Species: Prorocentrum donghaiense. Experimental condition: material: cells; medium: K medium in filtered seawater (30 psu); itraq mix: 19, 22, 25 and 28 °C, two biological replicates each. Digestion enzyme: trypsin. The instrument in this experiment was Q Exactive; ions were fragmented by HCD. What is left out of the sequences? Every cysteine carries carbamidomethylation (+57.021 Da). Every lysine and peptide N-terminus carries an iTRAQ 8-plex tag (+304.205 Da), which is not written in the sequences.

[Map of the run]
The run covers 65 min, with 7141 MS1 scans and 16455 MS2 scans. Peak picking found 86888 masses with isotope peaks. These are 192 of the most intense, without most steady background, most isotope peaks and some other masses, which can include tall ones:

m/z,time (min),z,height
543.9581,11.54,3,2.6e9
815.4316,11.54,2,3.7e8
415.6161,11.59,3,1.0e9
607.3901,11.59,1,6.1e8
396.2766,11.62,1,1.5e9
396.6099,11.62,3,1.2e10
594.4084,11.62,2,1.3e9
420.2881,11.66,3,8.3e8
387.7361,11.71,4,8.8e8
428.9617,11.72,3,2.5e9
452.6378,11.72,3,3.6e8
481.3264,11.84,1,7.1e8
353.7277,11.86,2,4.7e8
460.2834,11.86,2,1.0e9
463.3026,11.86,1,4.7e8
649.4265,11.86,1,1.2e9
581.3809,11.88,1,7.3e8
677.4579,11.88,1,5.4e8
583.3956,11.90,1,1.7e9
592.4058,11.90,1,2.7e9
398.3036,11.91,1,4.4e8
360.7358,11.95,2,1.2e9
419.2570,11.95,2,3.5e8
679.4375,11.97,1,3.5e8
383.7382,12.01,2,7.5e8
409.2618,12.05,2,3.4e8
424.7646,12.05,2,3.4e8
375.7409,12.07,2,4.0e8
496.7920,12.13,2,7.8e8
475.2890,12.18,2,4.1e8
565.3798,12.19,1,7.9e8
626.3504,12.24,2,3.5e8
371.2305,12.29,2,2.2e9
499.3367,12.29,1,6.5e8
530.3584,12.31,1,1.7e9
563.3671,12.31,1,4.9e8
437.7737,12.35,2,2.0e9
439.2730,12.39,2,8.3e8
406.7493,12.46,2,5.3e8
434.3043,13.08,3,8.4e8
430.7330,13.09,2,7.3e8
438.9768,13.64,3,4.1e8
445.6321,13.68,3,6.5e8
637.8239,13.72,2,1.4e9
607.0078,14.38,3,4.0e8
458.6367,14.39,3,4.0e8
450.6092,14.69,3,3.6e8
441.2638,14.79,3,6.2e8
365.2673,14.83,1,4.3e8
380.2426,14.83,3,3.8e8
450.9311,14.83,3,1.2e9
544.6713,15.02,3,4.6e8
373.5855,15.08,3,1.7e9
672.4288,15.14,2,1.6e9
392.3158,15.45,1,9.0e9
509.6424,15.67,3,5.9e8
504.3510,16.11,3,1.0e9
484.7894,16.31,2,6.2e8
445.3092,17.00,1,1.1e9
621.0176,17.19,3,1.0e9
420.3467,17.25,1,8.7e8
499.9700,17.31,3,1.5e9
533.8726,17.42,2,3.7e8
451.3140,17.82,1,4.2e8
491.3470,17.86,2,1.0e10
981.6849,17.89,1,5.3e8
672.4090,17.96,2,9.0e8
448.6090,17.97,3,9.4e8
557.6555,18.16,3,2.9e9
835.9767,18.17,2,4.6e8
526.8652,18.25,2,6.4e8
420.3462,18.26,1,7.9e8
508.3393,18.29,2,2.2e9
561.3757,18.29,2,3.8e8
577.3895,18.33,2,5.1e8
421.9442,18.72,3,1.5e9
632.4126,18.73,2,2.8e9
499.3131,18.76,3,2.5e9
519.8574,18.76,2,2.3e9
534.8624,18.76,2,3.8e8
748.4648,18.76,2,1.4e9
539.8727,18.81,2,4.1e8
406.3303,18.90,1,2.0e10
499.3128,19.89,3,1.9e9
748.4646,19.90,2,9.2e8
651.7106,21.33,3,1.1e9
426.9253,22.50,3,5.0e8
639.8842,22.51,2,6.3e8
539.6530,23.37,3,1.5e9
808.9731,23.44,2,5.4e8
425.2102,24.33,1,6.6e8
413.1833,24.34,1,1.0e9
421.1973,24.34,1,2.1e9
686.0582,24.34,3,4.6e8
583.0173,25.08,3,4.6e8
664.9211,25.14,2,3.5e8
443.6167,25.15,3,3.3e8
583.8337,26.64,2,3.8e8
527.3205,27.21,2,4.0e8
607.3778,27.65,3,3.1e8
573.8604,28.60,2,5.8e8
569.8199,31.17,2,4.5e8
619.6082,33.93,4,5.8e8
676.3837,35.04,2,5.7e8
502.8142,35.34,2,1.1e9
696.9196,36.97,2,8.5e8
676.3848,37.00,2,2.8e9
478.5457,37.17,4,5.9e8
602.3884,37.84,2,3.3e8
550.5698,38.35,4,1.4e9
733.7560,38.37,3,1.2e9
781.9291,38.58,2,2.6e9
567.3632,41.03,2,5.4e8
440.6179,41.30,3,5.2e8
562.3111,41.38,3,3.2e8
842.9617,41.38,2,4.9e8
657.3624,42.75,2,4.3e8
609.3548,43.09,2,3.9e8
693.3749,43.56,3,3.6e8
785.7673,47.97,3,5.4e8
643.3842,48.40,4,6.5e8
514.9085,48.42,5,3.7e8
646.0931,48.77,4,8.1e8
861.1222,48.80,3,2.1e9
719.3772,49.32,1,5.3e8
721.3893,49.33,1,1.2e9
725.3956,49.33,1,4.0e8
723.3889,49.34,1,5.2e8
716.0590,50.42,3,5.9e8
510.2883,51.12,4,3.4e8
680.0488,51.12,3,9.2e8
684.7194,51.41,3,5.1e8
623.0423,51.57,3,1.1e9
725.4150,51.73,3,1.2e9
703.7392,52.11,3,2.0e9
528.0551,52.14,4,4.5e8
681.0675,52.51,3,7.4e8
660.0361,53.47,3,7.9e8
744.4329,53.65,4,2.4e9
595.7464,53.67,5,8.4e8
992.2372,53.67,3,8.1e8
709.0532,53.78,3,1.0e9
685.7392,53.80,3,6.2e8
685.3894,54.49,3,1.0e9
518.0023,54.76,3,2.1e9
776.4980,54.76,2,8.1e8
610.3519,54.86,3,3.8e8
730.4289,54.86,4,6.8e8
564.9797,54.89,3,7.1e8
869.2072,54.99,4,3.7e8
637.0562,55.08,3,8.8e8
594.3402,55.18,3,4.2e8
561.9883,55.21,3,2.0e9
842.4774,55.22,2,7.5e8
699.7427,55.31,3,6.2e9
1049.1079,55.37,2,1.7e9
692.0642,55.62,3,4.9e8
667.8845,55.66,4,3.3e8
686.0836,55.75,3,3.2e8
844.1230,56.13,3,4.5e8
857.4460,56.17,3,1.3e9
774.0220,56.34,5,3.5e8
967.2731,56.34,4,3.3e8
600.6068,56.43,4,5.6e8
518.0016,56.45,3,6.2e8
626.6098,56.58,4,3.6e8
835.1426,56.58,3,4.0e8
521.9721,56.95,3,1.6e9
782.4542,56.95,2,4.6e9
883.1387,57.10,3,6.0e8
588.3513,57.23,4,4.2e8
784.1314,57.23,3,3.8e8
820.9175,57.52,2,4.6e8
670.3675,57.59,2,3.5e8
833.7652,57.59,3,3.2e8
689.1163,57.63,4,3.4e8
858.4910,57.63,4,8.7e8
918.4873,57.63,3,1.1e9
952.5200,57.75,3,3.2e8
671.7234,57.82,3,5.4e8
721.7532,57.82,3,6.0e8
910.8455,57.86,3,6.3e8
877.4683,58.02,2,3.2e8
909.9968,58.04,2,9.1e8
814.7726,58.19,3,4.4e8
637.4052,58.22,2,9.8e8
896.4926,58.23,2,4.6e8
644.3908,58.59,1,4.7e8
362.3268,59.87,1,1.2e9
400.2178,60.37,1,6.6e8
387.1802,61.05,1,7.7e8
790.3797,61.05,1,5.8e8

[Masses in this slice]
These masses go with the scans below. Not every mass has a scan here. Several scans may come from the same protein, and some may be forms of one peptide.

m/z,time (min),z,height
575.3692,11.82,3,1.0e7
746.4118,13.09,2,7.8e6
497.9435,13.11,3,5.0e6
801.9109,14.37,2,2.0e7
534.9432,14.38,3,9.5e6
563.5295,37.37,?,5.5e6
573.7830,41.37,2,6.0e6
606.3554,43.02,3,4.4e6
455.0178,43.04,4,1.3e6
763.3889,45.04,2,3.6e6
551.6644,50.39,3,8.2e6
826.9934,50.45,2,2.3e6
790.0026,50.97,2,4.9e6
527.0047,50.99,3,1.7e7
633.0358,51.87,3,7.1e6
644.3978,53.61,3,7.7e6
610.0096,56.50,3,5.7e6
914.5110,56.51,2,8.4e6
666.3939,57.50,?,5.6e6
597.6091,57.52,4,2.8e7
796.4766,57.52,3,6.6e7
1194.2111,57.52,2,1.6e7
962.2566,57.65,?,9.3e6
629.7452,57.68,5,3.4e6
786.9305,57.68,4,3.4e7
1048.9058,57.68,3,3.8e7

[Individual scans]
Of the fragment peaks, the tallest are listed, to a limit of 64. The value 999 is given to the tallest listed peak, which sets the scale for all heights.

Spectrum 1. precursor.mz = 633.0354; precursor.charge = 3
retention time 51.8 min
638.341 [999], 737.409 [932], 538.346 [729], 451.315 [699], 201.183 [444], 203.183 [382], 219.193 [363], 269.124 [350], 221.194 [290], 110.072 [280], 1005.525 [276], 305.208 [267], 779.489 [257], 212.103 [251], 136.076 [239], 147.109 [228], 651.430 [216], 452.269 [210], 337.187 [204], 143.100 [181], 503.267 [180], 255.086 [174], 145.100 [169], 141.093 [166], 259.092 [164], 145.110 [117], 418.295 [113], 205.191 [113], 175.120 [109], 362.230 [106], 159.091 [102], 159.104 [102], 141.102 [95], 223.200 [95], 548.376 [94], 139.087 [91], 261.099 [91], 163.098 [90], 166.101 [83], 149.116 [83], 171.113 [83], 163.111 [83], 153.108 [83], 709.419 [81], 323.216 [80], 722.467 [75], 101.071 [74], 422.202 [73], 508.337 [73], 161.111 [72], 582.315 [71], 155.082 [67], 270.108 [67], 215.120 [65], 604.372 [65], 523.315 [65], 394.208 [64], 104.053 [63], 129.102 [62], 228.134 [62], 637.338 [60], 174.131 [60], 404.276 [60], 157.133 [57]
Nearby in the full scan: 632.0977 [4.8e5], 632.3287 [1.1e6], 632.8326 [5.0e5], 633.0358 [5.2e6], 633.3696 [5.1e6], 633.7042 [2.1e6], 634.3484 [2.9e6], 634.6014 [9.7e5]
What each peak is:
451.315: y1
538.346: y2
651.430: y3
722.467: y4
779.489: y5
523.315: b2
638.341: b3
737.409: b4
1005.525: b7
709.419: a4
228.134: int. GLG
269.124: int. PNG
305.208: cleaved tag
Putative peptide: FADVPNGLGALSK
Assignment confidence: likely
Next best: FADVPNGLGAISK - long shot
Mass alone cannot separate the I and L versions.

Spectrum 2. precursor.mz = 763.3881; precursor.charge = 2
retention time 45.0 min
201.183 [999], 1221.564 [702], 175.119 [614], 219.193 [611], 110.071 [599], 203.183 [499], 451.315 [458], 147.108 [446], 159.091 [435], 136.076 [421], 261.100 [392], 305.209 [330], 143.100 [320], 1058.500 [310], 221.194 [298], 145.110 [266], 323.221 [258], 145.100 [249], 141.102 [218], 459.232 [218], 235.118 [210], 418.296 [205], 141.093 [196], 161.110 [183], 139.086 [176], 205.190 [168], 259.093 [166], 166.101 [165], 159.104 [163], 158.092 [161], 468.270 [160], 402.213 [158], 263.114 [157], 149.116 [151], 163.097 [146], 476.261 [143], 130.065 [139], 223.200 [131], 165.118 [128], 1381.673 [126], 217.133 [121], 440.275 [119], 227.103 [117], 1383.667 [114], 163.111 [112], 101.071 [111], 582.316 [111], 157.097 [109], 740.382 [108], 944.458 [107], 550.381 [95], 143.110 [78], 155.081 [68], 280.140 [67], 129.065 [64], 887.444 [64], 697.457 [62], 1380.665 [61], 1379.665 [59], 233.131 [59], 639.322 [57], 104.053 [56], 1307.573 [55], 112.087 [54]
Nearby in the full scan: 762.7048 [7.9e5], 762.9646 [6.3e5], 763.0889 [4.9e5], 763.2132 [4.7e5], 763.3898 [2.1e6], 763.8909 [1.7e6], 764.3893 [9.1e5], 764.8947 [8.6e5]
What each peak is:
175.119: y1
476.261: y4
639.322: y5
944.458: y8
1058.500: y9
468.270: b1
582.316: b2
740.382: b4
887.444: b5
158.092: y1-NH3
402.213: y3-NH3
459.232: y4-NH3
440.275: a1
112.087: immonium R-NH3
136.076: immonium Y
305.209: cleaved tag
Putative peptide: YNSAFYGPFR
Assignment confidence: near certain

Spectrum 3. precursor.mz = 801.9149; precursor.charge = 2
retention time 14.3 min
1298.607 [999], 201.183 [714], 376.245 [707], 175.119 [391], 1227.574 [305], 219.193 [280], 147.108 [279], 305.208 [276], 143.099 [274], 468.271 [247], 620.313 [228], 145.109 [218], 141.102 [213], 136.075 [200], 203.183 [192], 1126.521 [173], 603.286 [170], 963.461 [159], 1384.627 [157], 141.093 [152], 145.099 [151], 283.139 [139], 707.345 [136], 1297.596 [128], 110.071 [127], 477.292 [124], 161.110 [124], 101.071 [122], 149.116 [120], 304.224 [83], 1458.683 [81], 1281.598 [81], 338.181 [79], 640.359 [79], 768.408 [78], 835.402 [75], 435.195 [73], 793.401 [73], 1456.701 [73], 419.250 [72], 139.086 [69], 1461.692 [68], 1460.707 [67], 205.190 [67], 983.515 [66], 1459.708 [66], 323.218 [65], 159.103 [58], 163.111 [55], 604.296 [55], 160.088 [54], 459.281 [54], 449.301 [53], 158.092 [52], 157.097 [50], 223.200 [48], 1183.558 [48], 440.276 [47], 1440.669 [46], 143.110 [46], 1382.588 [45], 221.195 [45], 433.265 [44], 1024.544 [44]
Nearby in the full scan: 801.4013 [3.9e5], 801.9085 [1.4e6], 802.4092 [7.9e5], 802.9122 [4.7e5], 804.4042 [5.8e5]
What each peak is:
175.119: y1
338.181: y2
620.313: y5
707.345: y6
835.402: y7
963.461: y8
1126.521: y9
1227.574: y10
376.245: b1
477.292: b2
640.359: b3
768.408: b4
983.515: b6
158.092: y1-NH3
435.195: y3-NH3
603.286: y5-NH3
459.281: b2-H2O
449.301: a2
793.401: p-NH3²⁺
283.139: int. PAN
101.071: immonium Q
136.075: immonium Y
Putative peptide: ATYQQSPANYR
Assignment confidence: very likely

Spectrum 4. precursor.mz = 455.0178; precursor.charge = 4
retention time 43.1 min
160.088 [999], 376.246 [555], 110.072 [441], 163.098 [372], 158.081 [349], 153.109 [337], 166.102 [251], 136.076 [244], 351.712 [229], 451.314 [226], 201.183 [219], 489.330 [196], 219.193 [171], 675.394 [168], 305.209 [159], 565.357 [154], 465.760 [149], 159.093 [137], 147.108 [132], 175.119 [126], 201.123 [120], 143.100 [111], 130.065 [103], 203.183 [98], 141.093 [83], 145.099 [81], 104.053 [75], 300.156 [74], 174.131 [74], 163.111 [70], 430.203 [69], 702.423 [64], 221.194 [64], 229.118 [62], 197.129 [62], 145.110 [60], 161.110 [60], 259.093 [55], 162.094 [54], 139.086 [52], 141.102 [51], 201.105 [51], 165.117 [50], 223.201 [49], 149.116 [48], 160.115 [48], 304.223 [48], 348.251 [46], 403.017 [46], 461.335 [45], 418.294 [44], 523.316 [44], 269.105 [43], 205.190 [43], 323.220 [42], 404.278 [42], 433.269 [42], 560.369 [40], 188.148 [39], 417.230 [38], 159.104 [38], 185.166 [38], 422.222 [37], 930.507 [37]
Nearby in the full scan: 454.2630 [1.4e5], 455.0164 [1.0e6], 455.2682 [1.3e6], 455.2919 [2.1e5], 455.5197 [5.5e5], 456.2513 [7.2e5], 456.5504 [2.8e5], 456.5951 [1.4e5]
What each peak is:
451.314: y1
565.357: y2
702.423: y3
351.712: y3²⁺
417.230: y4²⁺
930.507: y5
465.760: y5²⁺
376.246: b1
489.330: b2
560.369: b3
675.394: b4
348.251: a1
461.335: a2
300.156: int. LAD
104.053: immonium M
110.072: immonium H
305.209: cleaved tag
Putative peptide: ALADLVPMHNK
Assignment confidence: near certain

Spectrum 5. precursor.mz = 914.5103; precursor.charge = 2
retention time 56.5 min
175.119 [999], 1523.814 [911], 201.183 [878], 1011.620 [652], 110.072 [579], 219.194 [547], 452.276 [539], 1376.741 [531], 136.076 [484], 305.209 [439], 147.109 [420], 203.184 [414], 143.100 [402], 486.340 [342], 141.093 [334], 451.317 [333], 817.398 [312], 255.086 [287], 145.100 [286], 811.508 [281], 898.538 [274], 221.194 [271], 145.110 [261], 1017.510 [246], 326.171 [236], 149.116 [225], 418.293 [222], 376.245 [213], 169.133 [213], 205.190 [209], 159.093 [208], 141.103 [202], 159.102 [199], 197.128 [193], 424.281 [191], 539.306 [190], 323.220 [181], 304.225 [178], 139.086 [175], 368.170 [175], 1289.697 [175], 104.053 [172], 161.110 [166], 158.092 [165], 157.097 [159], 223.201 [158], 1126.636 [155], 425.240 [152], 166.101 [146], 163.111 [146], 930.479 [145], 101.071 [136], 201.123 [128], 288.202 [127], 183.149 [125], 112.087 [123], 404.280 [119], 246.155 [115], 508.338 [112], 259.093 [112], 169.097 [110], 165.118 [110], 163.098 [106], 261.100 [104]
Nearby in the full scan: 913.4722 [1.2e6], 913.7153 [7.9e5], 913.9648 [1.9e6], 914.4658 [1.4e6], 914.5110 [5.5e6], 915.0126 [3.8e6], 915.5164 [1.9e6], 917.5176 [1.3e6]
What each peak is:
175.119: y1
288.202: y2
486.340: y4
811.508: y7
898.538: y8
1011.620: y9
1126.636: y10
1289.697: y11
1376.741: y12
452.276: b1
539.306: b2
817.398: b4
930.479: b5
1017.510: b6
158.092: y1-NH3
424.281: a1
326.171: int. PVE
425.240: int. PVEV
112.087: immonium R-NH3
136.076: immonium Y
305.209: cleaved tag
Putative peptide: FSYDLSPVEVVIR
Assignment confidence: near certain

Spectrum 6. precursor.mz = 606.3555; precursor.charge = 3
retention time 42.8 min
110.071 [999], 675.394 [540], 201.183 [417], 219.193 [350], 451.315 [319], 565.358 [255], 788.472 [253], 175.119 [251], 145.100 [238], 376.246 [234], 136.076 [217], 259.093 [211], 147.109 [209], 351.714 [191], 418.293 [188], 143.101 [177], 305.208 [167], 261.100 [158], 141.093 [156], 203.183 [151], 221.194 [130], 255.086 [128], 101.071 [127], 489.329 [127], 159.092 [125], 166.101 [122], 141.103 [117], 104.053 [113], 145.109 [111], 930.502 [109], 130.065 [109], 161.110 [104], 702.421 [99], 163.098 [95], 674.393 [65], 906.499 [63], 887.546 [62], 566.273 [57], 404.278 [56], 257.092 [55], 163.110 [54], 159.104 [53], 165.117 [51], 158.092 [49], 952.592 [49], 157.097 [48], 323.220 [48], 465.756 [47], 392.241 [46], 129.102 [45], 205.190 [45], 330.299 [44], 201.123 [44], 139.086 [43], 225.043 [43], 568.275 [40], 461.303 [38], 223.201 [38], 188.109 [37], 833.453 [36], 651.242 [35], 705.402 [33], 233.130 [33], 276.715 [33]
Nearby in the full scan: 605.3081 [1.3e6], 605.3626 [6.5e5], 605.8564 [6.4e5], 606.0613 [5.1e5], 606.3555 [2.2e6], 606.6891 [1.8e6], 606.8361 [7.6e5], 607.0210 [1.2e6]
The same neutral mass as scan 4, in a different charge state and at about the same time. Recurring here: that scan's b2, b4, y1, y2, y3, y3²⁺, y5 and y5²⁺.
What each peak is:
451.315: y1
565.358: y2
702.421: y3
351.714: y3²⁺
833.453: y4
930.502: y5
465.756: y5²⁺
376.246: b1
489.329: b2
675.394: b4
788.472: b5
887.546: b6
104.053: immonium M
110.071: immonium H
305.208: cleaved tag
Putative peptide: ALADLVPMHNK
Assignment confidence: near certain

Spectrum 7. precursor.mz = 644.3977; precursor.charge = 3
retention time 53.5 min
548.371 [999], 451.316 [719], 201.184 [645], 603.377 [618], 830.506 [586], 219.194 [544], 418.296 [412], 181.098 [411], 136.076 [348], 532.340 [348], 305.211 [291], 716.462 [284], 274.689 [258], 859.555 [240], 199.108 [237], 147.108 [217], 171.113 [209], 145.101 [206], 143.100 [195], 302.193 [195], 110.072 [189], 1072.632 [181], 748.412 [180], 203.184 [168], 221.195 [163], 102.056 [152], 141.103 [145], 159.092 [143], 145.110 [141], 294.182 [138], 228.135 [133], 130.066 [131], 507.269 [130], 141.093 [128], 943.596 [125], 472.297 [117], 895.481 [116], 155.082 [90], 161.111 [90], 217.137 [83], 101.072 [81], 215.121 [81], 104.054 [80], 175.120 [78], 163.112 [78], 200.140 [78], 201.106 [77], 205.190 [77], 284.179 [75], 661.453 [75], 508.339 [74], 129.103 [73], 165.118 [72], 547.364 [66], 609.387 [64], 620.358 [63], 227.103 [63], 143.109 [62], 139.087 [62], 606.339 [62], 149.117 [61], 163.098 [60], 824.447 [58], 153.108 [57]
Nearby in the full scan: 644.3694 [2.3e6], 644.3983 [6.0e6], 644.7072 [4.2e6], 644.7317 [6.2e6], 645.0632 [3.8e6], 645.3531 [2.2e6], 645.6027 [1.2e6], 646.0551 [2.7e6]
What each peak is:
451.316: y1
548.371: y2
274.689: y2²⁺
661.453: y3
859.555: y5
418.296: b1
532.340: b2
603.377: b3
716.462: b4
830.506: b5
943.596: b6
1072.632: b7
102.056: immonium E
305.211: cleaved tag
Putative peptide: INALNLEPTLPK
Assignment confidence: near certain

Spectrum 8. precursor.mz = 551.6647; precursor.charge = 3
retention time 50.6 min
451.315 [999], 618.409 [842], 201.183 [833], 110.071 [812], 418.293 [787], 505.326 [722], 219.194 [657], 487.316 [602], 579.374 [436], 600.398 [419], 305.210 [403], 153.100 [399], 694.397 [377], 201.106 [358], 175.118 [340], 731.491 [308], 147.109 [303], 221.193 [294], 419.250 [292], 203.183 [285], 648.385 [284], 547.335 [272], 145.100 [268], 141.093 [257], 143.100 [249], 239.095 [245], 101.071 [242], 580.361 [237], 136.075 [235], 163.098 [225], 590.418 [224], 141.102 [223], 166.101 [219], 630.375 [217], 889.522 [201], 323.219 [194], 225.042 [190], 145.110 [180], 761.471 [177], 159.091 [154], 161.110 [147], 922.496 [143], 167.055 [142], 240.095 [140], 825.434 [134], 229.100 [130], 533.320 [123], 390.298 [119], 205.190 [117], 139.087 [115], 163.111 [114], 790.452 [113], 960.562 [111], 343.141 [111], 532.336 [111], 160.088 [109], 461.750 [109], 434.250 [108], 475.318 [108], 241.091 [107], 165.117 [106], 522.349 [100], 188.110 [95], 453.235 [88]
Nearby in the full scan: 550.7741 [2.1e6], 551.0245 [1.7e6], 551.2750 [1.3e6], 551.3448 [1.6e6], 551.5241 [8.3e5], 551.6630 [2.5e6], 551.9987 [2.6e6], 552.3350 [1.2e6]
What each peak is:
451.315: y1
580.361: y2
694.397: y3
825.434: y4
922.496: y5
461.750: y5²⁺
418.293: b1
505.326: b2
618.409: b3
731.491: b4
453.235: y5-NH3²⁺
487.316: b2-H2O
600.398: b3-H2O
390.298: a1
590.418: a3
343.141: int. PMN
305.210: cleaved tag
Putative peptide: LSLIPMNEK
Assignment confidence: near certain

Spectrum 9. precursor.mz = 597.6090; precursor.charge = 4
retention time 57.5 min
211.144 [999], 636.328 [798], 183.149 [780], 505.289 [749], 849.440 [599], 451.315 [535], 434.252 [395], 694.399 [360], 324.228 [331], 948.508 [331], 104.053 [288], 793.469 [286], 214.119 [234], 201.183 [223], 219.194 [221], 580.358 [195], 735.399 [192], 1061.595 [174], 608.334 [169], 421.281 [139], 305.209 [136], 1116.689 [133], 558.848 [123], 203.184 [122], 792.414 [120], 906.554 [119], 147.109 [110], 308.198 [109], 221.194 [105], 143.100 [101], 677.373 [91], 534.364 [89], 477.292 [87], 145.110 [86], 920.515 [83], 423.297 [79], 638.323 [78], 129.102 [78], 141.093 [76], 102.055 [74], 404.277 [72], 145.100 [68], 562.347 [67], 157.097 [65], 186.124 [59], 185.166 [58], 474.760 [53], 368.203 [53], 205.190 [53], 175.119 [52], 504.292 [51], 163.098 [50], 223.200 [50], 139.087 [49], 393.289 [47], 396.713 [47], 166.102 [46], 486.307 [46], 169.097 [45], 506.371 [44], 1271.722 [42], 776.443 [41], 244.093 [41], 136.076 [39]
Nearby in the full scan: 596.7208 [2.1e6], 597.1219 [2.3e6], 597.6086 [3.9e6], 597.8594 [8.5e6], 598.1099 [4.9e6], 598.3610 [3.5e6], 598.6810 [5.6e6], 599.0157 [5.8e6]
What each peak is:
451.315: y1
580.358: y2
694.399: y3
793.469: y4
906.554: y5
1116.689: y7
558.848: y7²⁺
434.252: b1
505.289: b2
636.328: b3
735.399: b4
792.414: b5
849.440: b6
948.508: b7
1061.595: b8
1271.722: b10
562.347: y2-H2O
677.373: y3-NH3
776.443: y4-NH3
477.292: a2
608.334: a3
920.515: a7
129.102: int. VG-CO
157.097: int. VG
183.149: int. LP-CO
186.124: int. VN-CO
211.144: int. LP
214.119: int. VN
244.093: int. NE
308.198: int. PLP
324.228: int. LPL
421.281: int. LPLP
423.297: int. VLPL
534.364: int. PLPLI
102.055: immonium E
104.053: immonium M
305.209: cleaved tag
Putative peptide: EAMVGGVLPLPLIVNEK
Assignment confidence: near certain

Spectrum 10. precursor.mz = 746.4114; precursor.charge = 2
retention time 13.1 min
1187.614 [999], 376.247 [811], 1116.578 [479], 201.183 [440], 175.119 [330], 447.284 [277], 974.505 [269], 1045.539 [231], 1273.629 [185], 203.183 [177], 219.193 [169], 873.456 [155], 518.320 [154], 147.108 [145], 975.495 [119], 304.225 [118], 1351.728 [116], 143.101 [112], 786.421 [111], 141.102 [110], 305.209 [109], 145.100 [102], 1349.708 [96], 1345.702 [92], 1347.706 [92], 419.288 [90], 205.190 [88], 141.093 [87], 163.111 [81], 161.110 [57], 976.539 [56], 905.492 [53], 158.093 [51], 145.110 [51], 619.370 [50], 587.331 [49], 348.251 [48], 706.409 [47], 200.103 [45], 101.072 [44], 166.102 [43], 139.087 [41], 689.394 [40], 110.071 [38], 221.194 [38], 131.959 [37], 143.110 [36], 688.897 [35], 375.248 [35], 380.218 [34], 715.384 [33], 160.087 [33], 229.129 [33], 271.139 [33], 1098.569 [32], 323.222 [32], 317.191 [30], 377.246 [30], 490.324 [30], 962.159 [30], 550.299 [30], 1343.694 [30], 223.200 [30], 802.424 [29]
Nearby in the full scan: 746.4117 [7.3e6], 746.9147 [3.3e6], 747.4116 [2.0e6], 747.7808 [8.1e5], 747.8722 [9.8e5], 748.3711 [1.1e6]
What each peak is:
175.119: y1
317.191: y3
587.331: y6
715.384: y7
786.421: y8
873.456: y9
974.505: y10
1045.539: y11
1116.578: y12
376.247: b1
447.284: b2
518.320: b3
619.370: b4
706.409: b5
905.492: b7
976.539: b8
158.093: y1-NH3
229.129: y2-NH3
1098.569: y12-H2O
348.251: a1
419.288: a2
490.324: a3
200.103: int. AQ
271.139: int. AQA
101.072: immonium Q
Putative peptide: AAATSAQAAQAAR
Assignment confidence: near certain

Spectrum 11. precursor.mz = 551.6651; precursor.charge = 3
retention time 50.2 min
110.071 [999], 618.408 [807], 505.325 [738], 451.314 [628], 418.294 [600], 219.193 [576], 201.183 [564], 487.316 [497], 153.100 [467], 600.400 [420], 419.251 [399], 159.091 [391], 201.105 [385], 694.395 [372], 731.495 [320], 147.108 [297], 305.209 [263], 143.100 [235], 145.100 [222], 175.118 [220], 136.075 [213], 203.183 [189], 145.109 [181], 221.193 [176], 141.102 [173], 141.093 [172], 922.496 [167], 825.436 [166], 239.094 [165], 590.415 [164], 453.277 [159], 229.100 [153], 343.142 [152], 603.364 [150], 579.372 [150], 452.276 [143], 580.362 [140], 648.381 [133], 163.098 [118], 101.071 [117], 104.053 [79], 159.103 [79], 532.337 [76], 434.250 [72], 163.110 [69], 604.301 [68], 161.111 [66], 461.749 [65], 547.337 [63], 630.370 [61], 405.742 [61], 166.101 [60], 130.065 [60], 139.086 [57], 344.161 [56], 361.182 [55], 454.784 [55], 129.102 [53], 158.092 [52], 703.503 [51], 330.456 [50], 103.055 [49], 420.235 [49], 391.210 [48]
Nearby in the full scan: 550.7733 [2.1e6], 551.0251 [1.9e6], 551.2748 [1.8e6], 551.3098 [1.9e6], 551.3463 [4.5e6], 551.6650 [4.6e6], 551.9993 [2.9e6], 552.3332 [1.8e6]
Same precursor as scan 8 and at about the same time. Recurring here: scan 8's b3, b4, y1, y2, y3, y4, y5 and y5²⁺.
What each peak is:
451.314: y1
580.362: y2
694.395: y3
825.436: y4
922.496: y5
461.749: y5²⁺
418.294: b1
505.325: b2
618.408: b3
731.495: b4
487.316: b2-H2O
600.400: b3-H2O
590.415: a3
343.142: int. PMN
104.053: immonium M
305.209: cleaved tag
Putative peptide: LSLIPMNEK
Assignment confidence: near certain

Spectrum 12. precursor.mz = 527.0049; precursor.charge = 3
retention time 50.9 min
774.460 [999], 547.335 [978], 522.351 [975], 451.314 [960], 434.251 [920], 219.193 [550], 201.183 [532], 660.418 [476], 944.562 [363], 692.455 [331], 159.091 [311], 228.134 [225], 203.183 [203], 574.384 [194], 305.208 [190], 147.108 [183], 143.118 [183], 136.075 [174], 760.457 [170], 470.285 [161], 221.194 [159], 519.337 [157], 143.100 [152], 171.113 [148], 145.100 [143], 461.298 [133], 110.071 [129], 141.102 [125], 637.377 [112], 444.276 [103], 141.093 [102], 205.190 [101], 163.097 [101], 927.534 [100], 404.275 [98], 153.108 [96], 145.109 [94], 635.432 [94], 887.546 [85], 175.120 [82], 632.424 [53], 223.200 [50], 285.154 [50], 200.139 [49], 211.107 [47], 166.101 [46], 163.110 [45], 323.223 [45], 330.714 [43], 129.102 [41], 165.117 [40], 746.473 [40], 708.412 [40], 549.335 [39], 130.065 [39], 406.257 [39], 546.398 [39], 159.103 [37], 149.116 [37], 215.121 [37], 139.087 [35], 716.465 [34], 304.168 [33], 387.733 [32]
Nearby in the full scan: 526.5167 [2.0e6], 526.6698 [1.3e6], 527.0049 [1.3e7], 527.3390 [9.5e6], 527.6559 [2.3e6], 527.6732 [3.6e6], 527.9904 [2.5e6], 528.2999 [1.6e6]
What each peak is:
451.314: y1
522.351: y2
635.432: y3
692.455: y4
574.384: b3
774.460: b5
887.546: b6
944.562: b7
305.208: cleaved tag
Putative peptide: LVGEALGIAK
Assignment confidence: very likely

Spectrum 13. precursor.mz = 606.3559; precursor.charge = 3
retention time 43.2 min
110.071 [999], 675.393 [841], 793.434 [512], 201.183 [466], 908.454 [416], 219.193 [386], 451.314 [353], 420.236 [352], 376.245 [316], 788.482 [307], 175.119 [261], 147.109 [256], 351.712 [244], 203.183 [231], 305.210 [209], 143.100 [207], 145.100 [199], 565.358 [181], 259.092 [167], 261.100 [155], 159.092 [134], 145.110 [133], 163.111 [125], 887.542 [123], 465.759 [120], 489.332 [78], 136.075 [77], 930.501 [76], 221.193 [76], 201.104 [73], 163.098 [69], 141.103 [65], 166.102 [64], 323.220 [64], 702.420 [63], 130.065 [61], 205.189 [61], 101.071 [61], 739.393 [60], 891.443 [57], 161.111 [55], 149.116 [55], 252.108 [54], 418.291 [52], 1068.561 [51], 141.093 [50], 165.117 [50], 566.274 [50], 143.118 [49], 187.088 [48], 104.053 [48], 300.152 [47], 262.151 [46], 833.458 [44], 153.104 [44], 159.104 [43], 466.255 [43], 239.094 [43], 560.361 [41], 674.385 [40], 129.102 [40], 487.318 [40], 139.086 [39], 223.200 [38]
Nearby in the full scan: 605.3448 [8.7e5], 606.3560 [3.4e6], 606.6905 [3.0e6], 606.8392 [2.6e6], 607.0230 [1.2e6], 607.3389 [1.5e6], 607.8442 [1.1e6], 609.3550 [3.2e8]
Same precursor as scan 6 and at about the same time. Shared peaks include that scan's b6, y1, y2, y3, y3²⁺, y4, y5 and y5²⁺.
What each peak is:
451.314: y1
565.358: y2
702.420: y3
351.712: y3²⁺
833.458: y4
930.501: y5
465.759: y5²⁺
376.245: b1
489.332: b2
560.361: b3
675.393: b4
788.482: b5
887.542: b6
300.152: int. LAD
104.053: immonium M
110.071: immonium H
305.210: cleaved tag
Putative peptide: ALADLVPMHNK
Assignment confidence: near certain

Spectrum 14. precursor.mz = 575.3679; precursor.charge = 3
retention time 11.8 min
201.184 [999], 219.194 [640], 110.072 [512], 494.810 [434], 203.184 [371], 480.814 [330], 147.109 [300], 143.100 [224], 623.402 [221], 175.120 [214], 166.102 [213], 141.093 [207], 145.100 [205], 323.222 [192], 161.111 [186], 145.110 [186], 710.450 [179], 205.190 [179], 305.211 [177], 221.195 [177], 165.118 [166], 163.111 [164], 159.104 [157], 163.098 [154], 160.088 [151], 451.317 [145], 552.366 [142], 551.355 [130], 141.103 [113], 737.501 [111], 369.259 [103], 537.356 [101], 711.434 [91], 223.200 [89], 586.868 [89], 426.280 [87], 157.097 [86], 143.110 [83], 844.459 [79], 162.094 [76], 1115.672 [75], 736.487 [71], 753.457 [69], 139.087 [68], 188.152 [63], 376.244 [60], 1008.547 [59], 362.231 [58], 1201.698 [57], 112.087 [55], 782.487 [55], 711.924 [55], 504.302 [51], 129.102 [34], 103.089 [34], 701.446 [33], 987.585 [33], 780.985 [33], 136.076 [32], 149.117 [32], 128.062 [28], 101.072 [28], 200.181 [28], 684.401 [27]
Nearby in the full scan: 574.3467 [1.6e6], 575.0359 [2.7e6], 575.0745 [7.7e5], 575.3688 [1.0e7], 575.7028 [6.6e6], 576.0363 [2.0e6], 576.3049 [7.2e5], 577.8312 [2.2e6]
What each peak is:
451.317: y1
552.366: y2
623.402: y3
736.487: y4
987.585: y7
737.501: b1
369.259: b1²⁺
426.280: b3²⁺
494.810: b4²⁺
551.355: b5²⁺
586.868: b6²⁺
110.072: immonium H
305.211: cleaved tag
Putative peptide: KGGHLATK
Assignment confidence: near certain

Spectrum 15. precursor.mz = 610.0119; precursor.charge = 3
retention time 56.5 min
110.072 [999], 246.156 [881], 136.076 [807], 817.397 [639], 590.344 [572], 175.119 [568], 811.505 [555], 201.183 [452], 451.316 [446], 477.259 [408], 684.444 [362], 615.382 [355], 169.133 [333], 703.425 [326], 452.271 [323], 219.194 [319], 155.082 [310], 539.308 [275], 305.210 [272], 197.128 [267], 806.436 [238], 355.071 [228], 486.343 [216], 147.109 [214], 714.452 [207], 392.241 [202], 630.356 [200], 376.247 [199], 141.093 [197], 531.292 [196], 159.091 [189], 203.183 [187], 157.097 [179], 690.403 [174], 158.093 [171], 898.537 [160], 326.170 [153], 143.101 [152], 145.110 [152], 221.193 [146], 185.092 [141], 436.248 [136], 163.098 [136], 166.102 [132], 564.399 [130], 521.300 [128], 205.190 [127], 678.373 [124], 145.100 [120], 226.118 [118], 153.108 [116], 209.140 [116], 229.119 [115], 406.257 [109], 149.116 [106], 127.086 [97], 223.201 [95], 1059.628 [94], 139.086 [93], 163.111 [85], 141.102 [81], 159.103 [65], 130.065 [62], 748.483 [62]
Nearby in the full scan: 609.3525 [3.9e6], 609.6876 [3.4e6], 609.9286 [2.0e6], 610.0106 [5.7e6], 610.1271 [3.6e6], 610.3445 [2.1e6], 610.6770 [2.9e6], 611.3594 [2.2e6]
Same neutral mass as scan 5, at another charge and at about the same time. Recurring here: scan 5's b2, b4, y1, y4, y7 and y8.
What each peak is:
175.119: y1
486.343: y4
615.382: y5
714.452: y6
811.505: y7
406.257: y7²⁺
898.537: y8
539.308: b2
817.397: b4
158.093: y1-NH3
521.300: b2-H2O
326.170: int. PVE
136.076: immonium Y
Putative peptide: FSYDLSPVEVVIR
Assignment confidence: near certain

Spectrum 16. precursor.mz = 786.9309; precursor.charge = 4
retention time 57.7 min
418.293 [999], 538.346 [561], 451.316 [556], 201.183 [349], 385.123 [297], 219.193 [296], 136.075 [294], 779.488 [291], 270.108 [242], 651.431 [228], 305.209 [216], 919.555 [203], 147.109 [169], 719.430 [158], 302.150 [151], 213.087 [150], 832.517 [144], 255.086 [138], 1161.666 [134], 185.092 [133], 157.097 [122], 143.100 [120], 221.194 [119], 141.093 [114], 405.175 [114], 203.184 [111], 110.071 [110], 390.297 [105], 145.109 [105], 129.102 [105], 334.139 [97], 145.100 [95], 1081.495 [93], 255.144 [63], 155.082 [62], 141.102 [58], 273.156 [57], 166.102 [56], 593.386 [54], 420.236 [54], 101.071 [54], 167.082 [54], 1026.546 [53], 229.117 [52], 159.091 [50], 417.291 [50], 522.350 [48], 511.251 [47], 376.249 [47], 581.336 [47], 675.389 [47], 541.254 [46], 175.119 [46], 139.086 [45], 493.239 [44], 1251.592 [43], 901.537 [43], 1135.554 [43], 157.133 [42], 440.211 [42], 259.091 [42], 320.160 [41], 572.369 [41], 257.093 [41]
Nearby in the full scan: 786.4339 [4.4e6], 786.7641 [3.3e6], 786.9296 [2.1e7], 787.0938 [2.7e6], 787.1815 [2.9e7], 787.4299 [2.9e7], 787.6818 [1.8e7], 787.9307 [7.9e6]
What each peak is:
451.316: y1
538.346: y2
651.431: y3
779.488: y5
1161.666: y9
581.336: y9²⁺
418.293: b1
572.369: b3
719.430: b4
832.517: b5
919.555: b6
901.537: b6-H2O
390.297: a1
129.102: int. GV-CO
155.082: int. PG
157.097: int. GV
167.082: int. SP-H2O
185.092: int. SP
213.087: int. PN[Deamidated]
229.117: int. VE
270.108: int. PN[Deamidated]G
302.150: int. PGF
320.160: int. YGV
334.139: int. FAD
405.175: int. PSYG
440.211: int. PN[Deamidated]GLG
511.251: int. PN[Deamidated]GLGA
136.075: immonium Y
305.209: cleaved tag
Putative peptide: LPGFLSPSYGVEFADVPN[Deamidated]GLGALSK
Assignment confidence: very likely

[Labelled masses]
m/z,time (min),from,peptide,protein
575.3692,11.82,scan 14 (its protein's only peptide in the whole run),KGGHLATK,UTP--glucose-1-phosphate uridylyltransferase (A0ABN9RVS9) (rests on one peptide)
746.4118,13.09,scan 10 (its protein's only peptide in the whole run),AAATSAQAAQAAR,CobW C-terminal domain-containing protein (A0ABN9V2B9) (rests on one peptide)
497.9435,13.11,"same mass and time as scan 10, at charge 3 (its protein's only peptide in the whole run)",AAATSAQAAQAAR,CobW C-terminal domain-containing protein (A0ABN9V2B9) (rests on one peptide)
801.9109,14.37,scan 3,ATYQQSPANYR,Delta-aminolevulinic acid dehydratase (A0ABN9X1D5)
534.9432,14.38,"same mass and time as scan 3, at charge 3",ATYQQSPANYR,Delta-aminolevulinic acid dehydratase (A0ABN9X1D5)
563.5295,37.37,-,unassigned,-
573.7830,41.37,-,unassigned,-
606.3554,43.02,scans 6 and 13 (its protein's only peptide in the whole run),ALADLVPMHNK,CS domain-containing protein (A0ABN9YJK8) (rests on one peptide)
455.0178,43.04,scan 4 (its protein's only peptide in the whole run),ALADLVPMHNK,CS domain-containing protein (A0ABN9YJK8) (rests on one peptide)
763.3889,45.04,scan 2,YNSAFYGPFR,Delta-aminolevulinic acid dehydratase (A0ABN9X1D5)
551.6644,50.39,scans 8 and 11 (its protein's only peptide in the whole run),LSLIPMNEK,Adenosine kinase (A0ABN9U7R5) (rests on one peptide)
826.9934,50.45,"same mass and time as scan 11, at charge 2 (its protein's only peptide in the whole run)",LSLIPMNEK,Adenosine kinase (A0ABN9U7R5) (rests on one peptide)
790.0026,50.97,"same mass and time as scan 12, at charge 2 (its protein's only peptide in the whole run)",LVGEALGIAK,Uncharacterized protein (A0ABN9UWK4) (rests on one peptide)
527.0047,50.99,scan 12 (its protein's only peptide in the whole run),LVGEALGIAK,Uncharacterized protein (A0ABN9UWK4) (rests on one peptide)
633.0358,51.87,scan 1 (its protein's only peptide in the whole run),FADVPNGLGALSK (I or L uncertain),acpPC (rests on one peptide)
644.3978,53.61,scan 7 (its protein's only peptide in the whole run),INALNLEPTLPK,DNA (cytosine-5-)-methyltransferase (A0ABN9PYX2) (rests on one peptide)
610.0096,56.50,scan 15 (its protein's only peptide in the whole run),FSYDLSPVEVVIR,Thioredoxin domain-containing protein (A0ABN9XP82) (rests on one peptide)
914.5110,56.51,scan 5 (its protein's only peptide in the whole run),FSYDLSPVEVVIR,Thioredoxin domain-containing protein (A0ABN9XP82) (rests on one peptide)
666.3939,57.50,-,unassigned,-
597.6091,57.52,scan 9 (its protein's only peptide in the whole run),EAMVGGVLPLPLIVNEK,UTP--glucose-1-phosphate uridylyltransferase (A0ABN9RD88) (rests on one peptide)
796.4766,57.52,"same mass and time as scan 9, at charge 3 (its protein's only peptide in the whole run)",EAMVGGVLPLPLIVNEK,UTP--glucose-1-phosphate uridylyltransferase (A0ABN9RD88) (rests on one peptide)
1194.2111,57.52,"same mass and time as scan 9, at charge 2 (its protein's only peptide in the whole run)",EAMVGGVLPLPLIVNEK,UTP--glucose-1-phosphate uridylyltransferase (A0ABN9RD88) (rests on one peptide)
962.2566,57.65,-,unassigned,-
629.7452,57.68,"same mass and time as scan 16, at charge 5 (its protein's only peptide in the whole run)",LPGFLSPSYGVEFADVPN[Deamidated]GLGALSK,acpPC (rests on one peptide)
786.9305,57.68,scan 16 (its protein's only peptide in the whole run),LPGFLSPSYGVEFADVPN[Deamidated]GLGALSK,acpPC (rests on one peptide)
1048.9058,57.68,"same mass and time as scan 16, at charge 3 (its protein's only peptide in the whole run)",LPGFLSPSYGVEFADVPN[Deamidated]GLGALSK,acpPC (rests on one peptide)

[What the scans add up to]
- Scans 1 and 16: 2 peptides of Chlorophyll a-chlorophyll c2-peridinin-protein (acpPC, A0A2U8YM03, Prorocentrum donghaiense). These scans cover residues 206-230 of its 498 residues.
- Scans 2 and 3: 2 peptides of Delta-aminolevulinic acid dehydratase (PCOR1329_LOCUS72525, A0ABN9X1D5, Prorocentrum cordatum). These scans cover residues 430-439 and 459-469 of its 719 residues.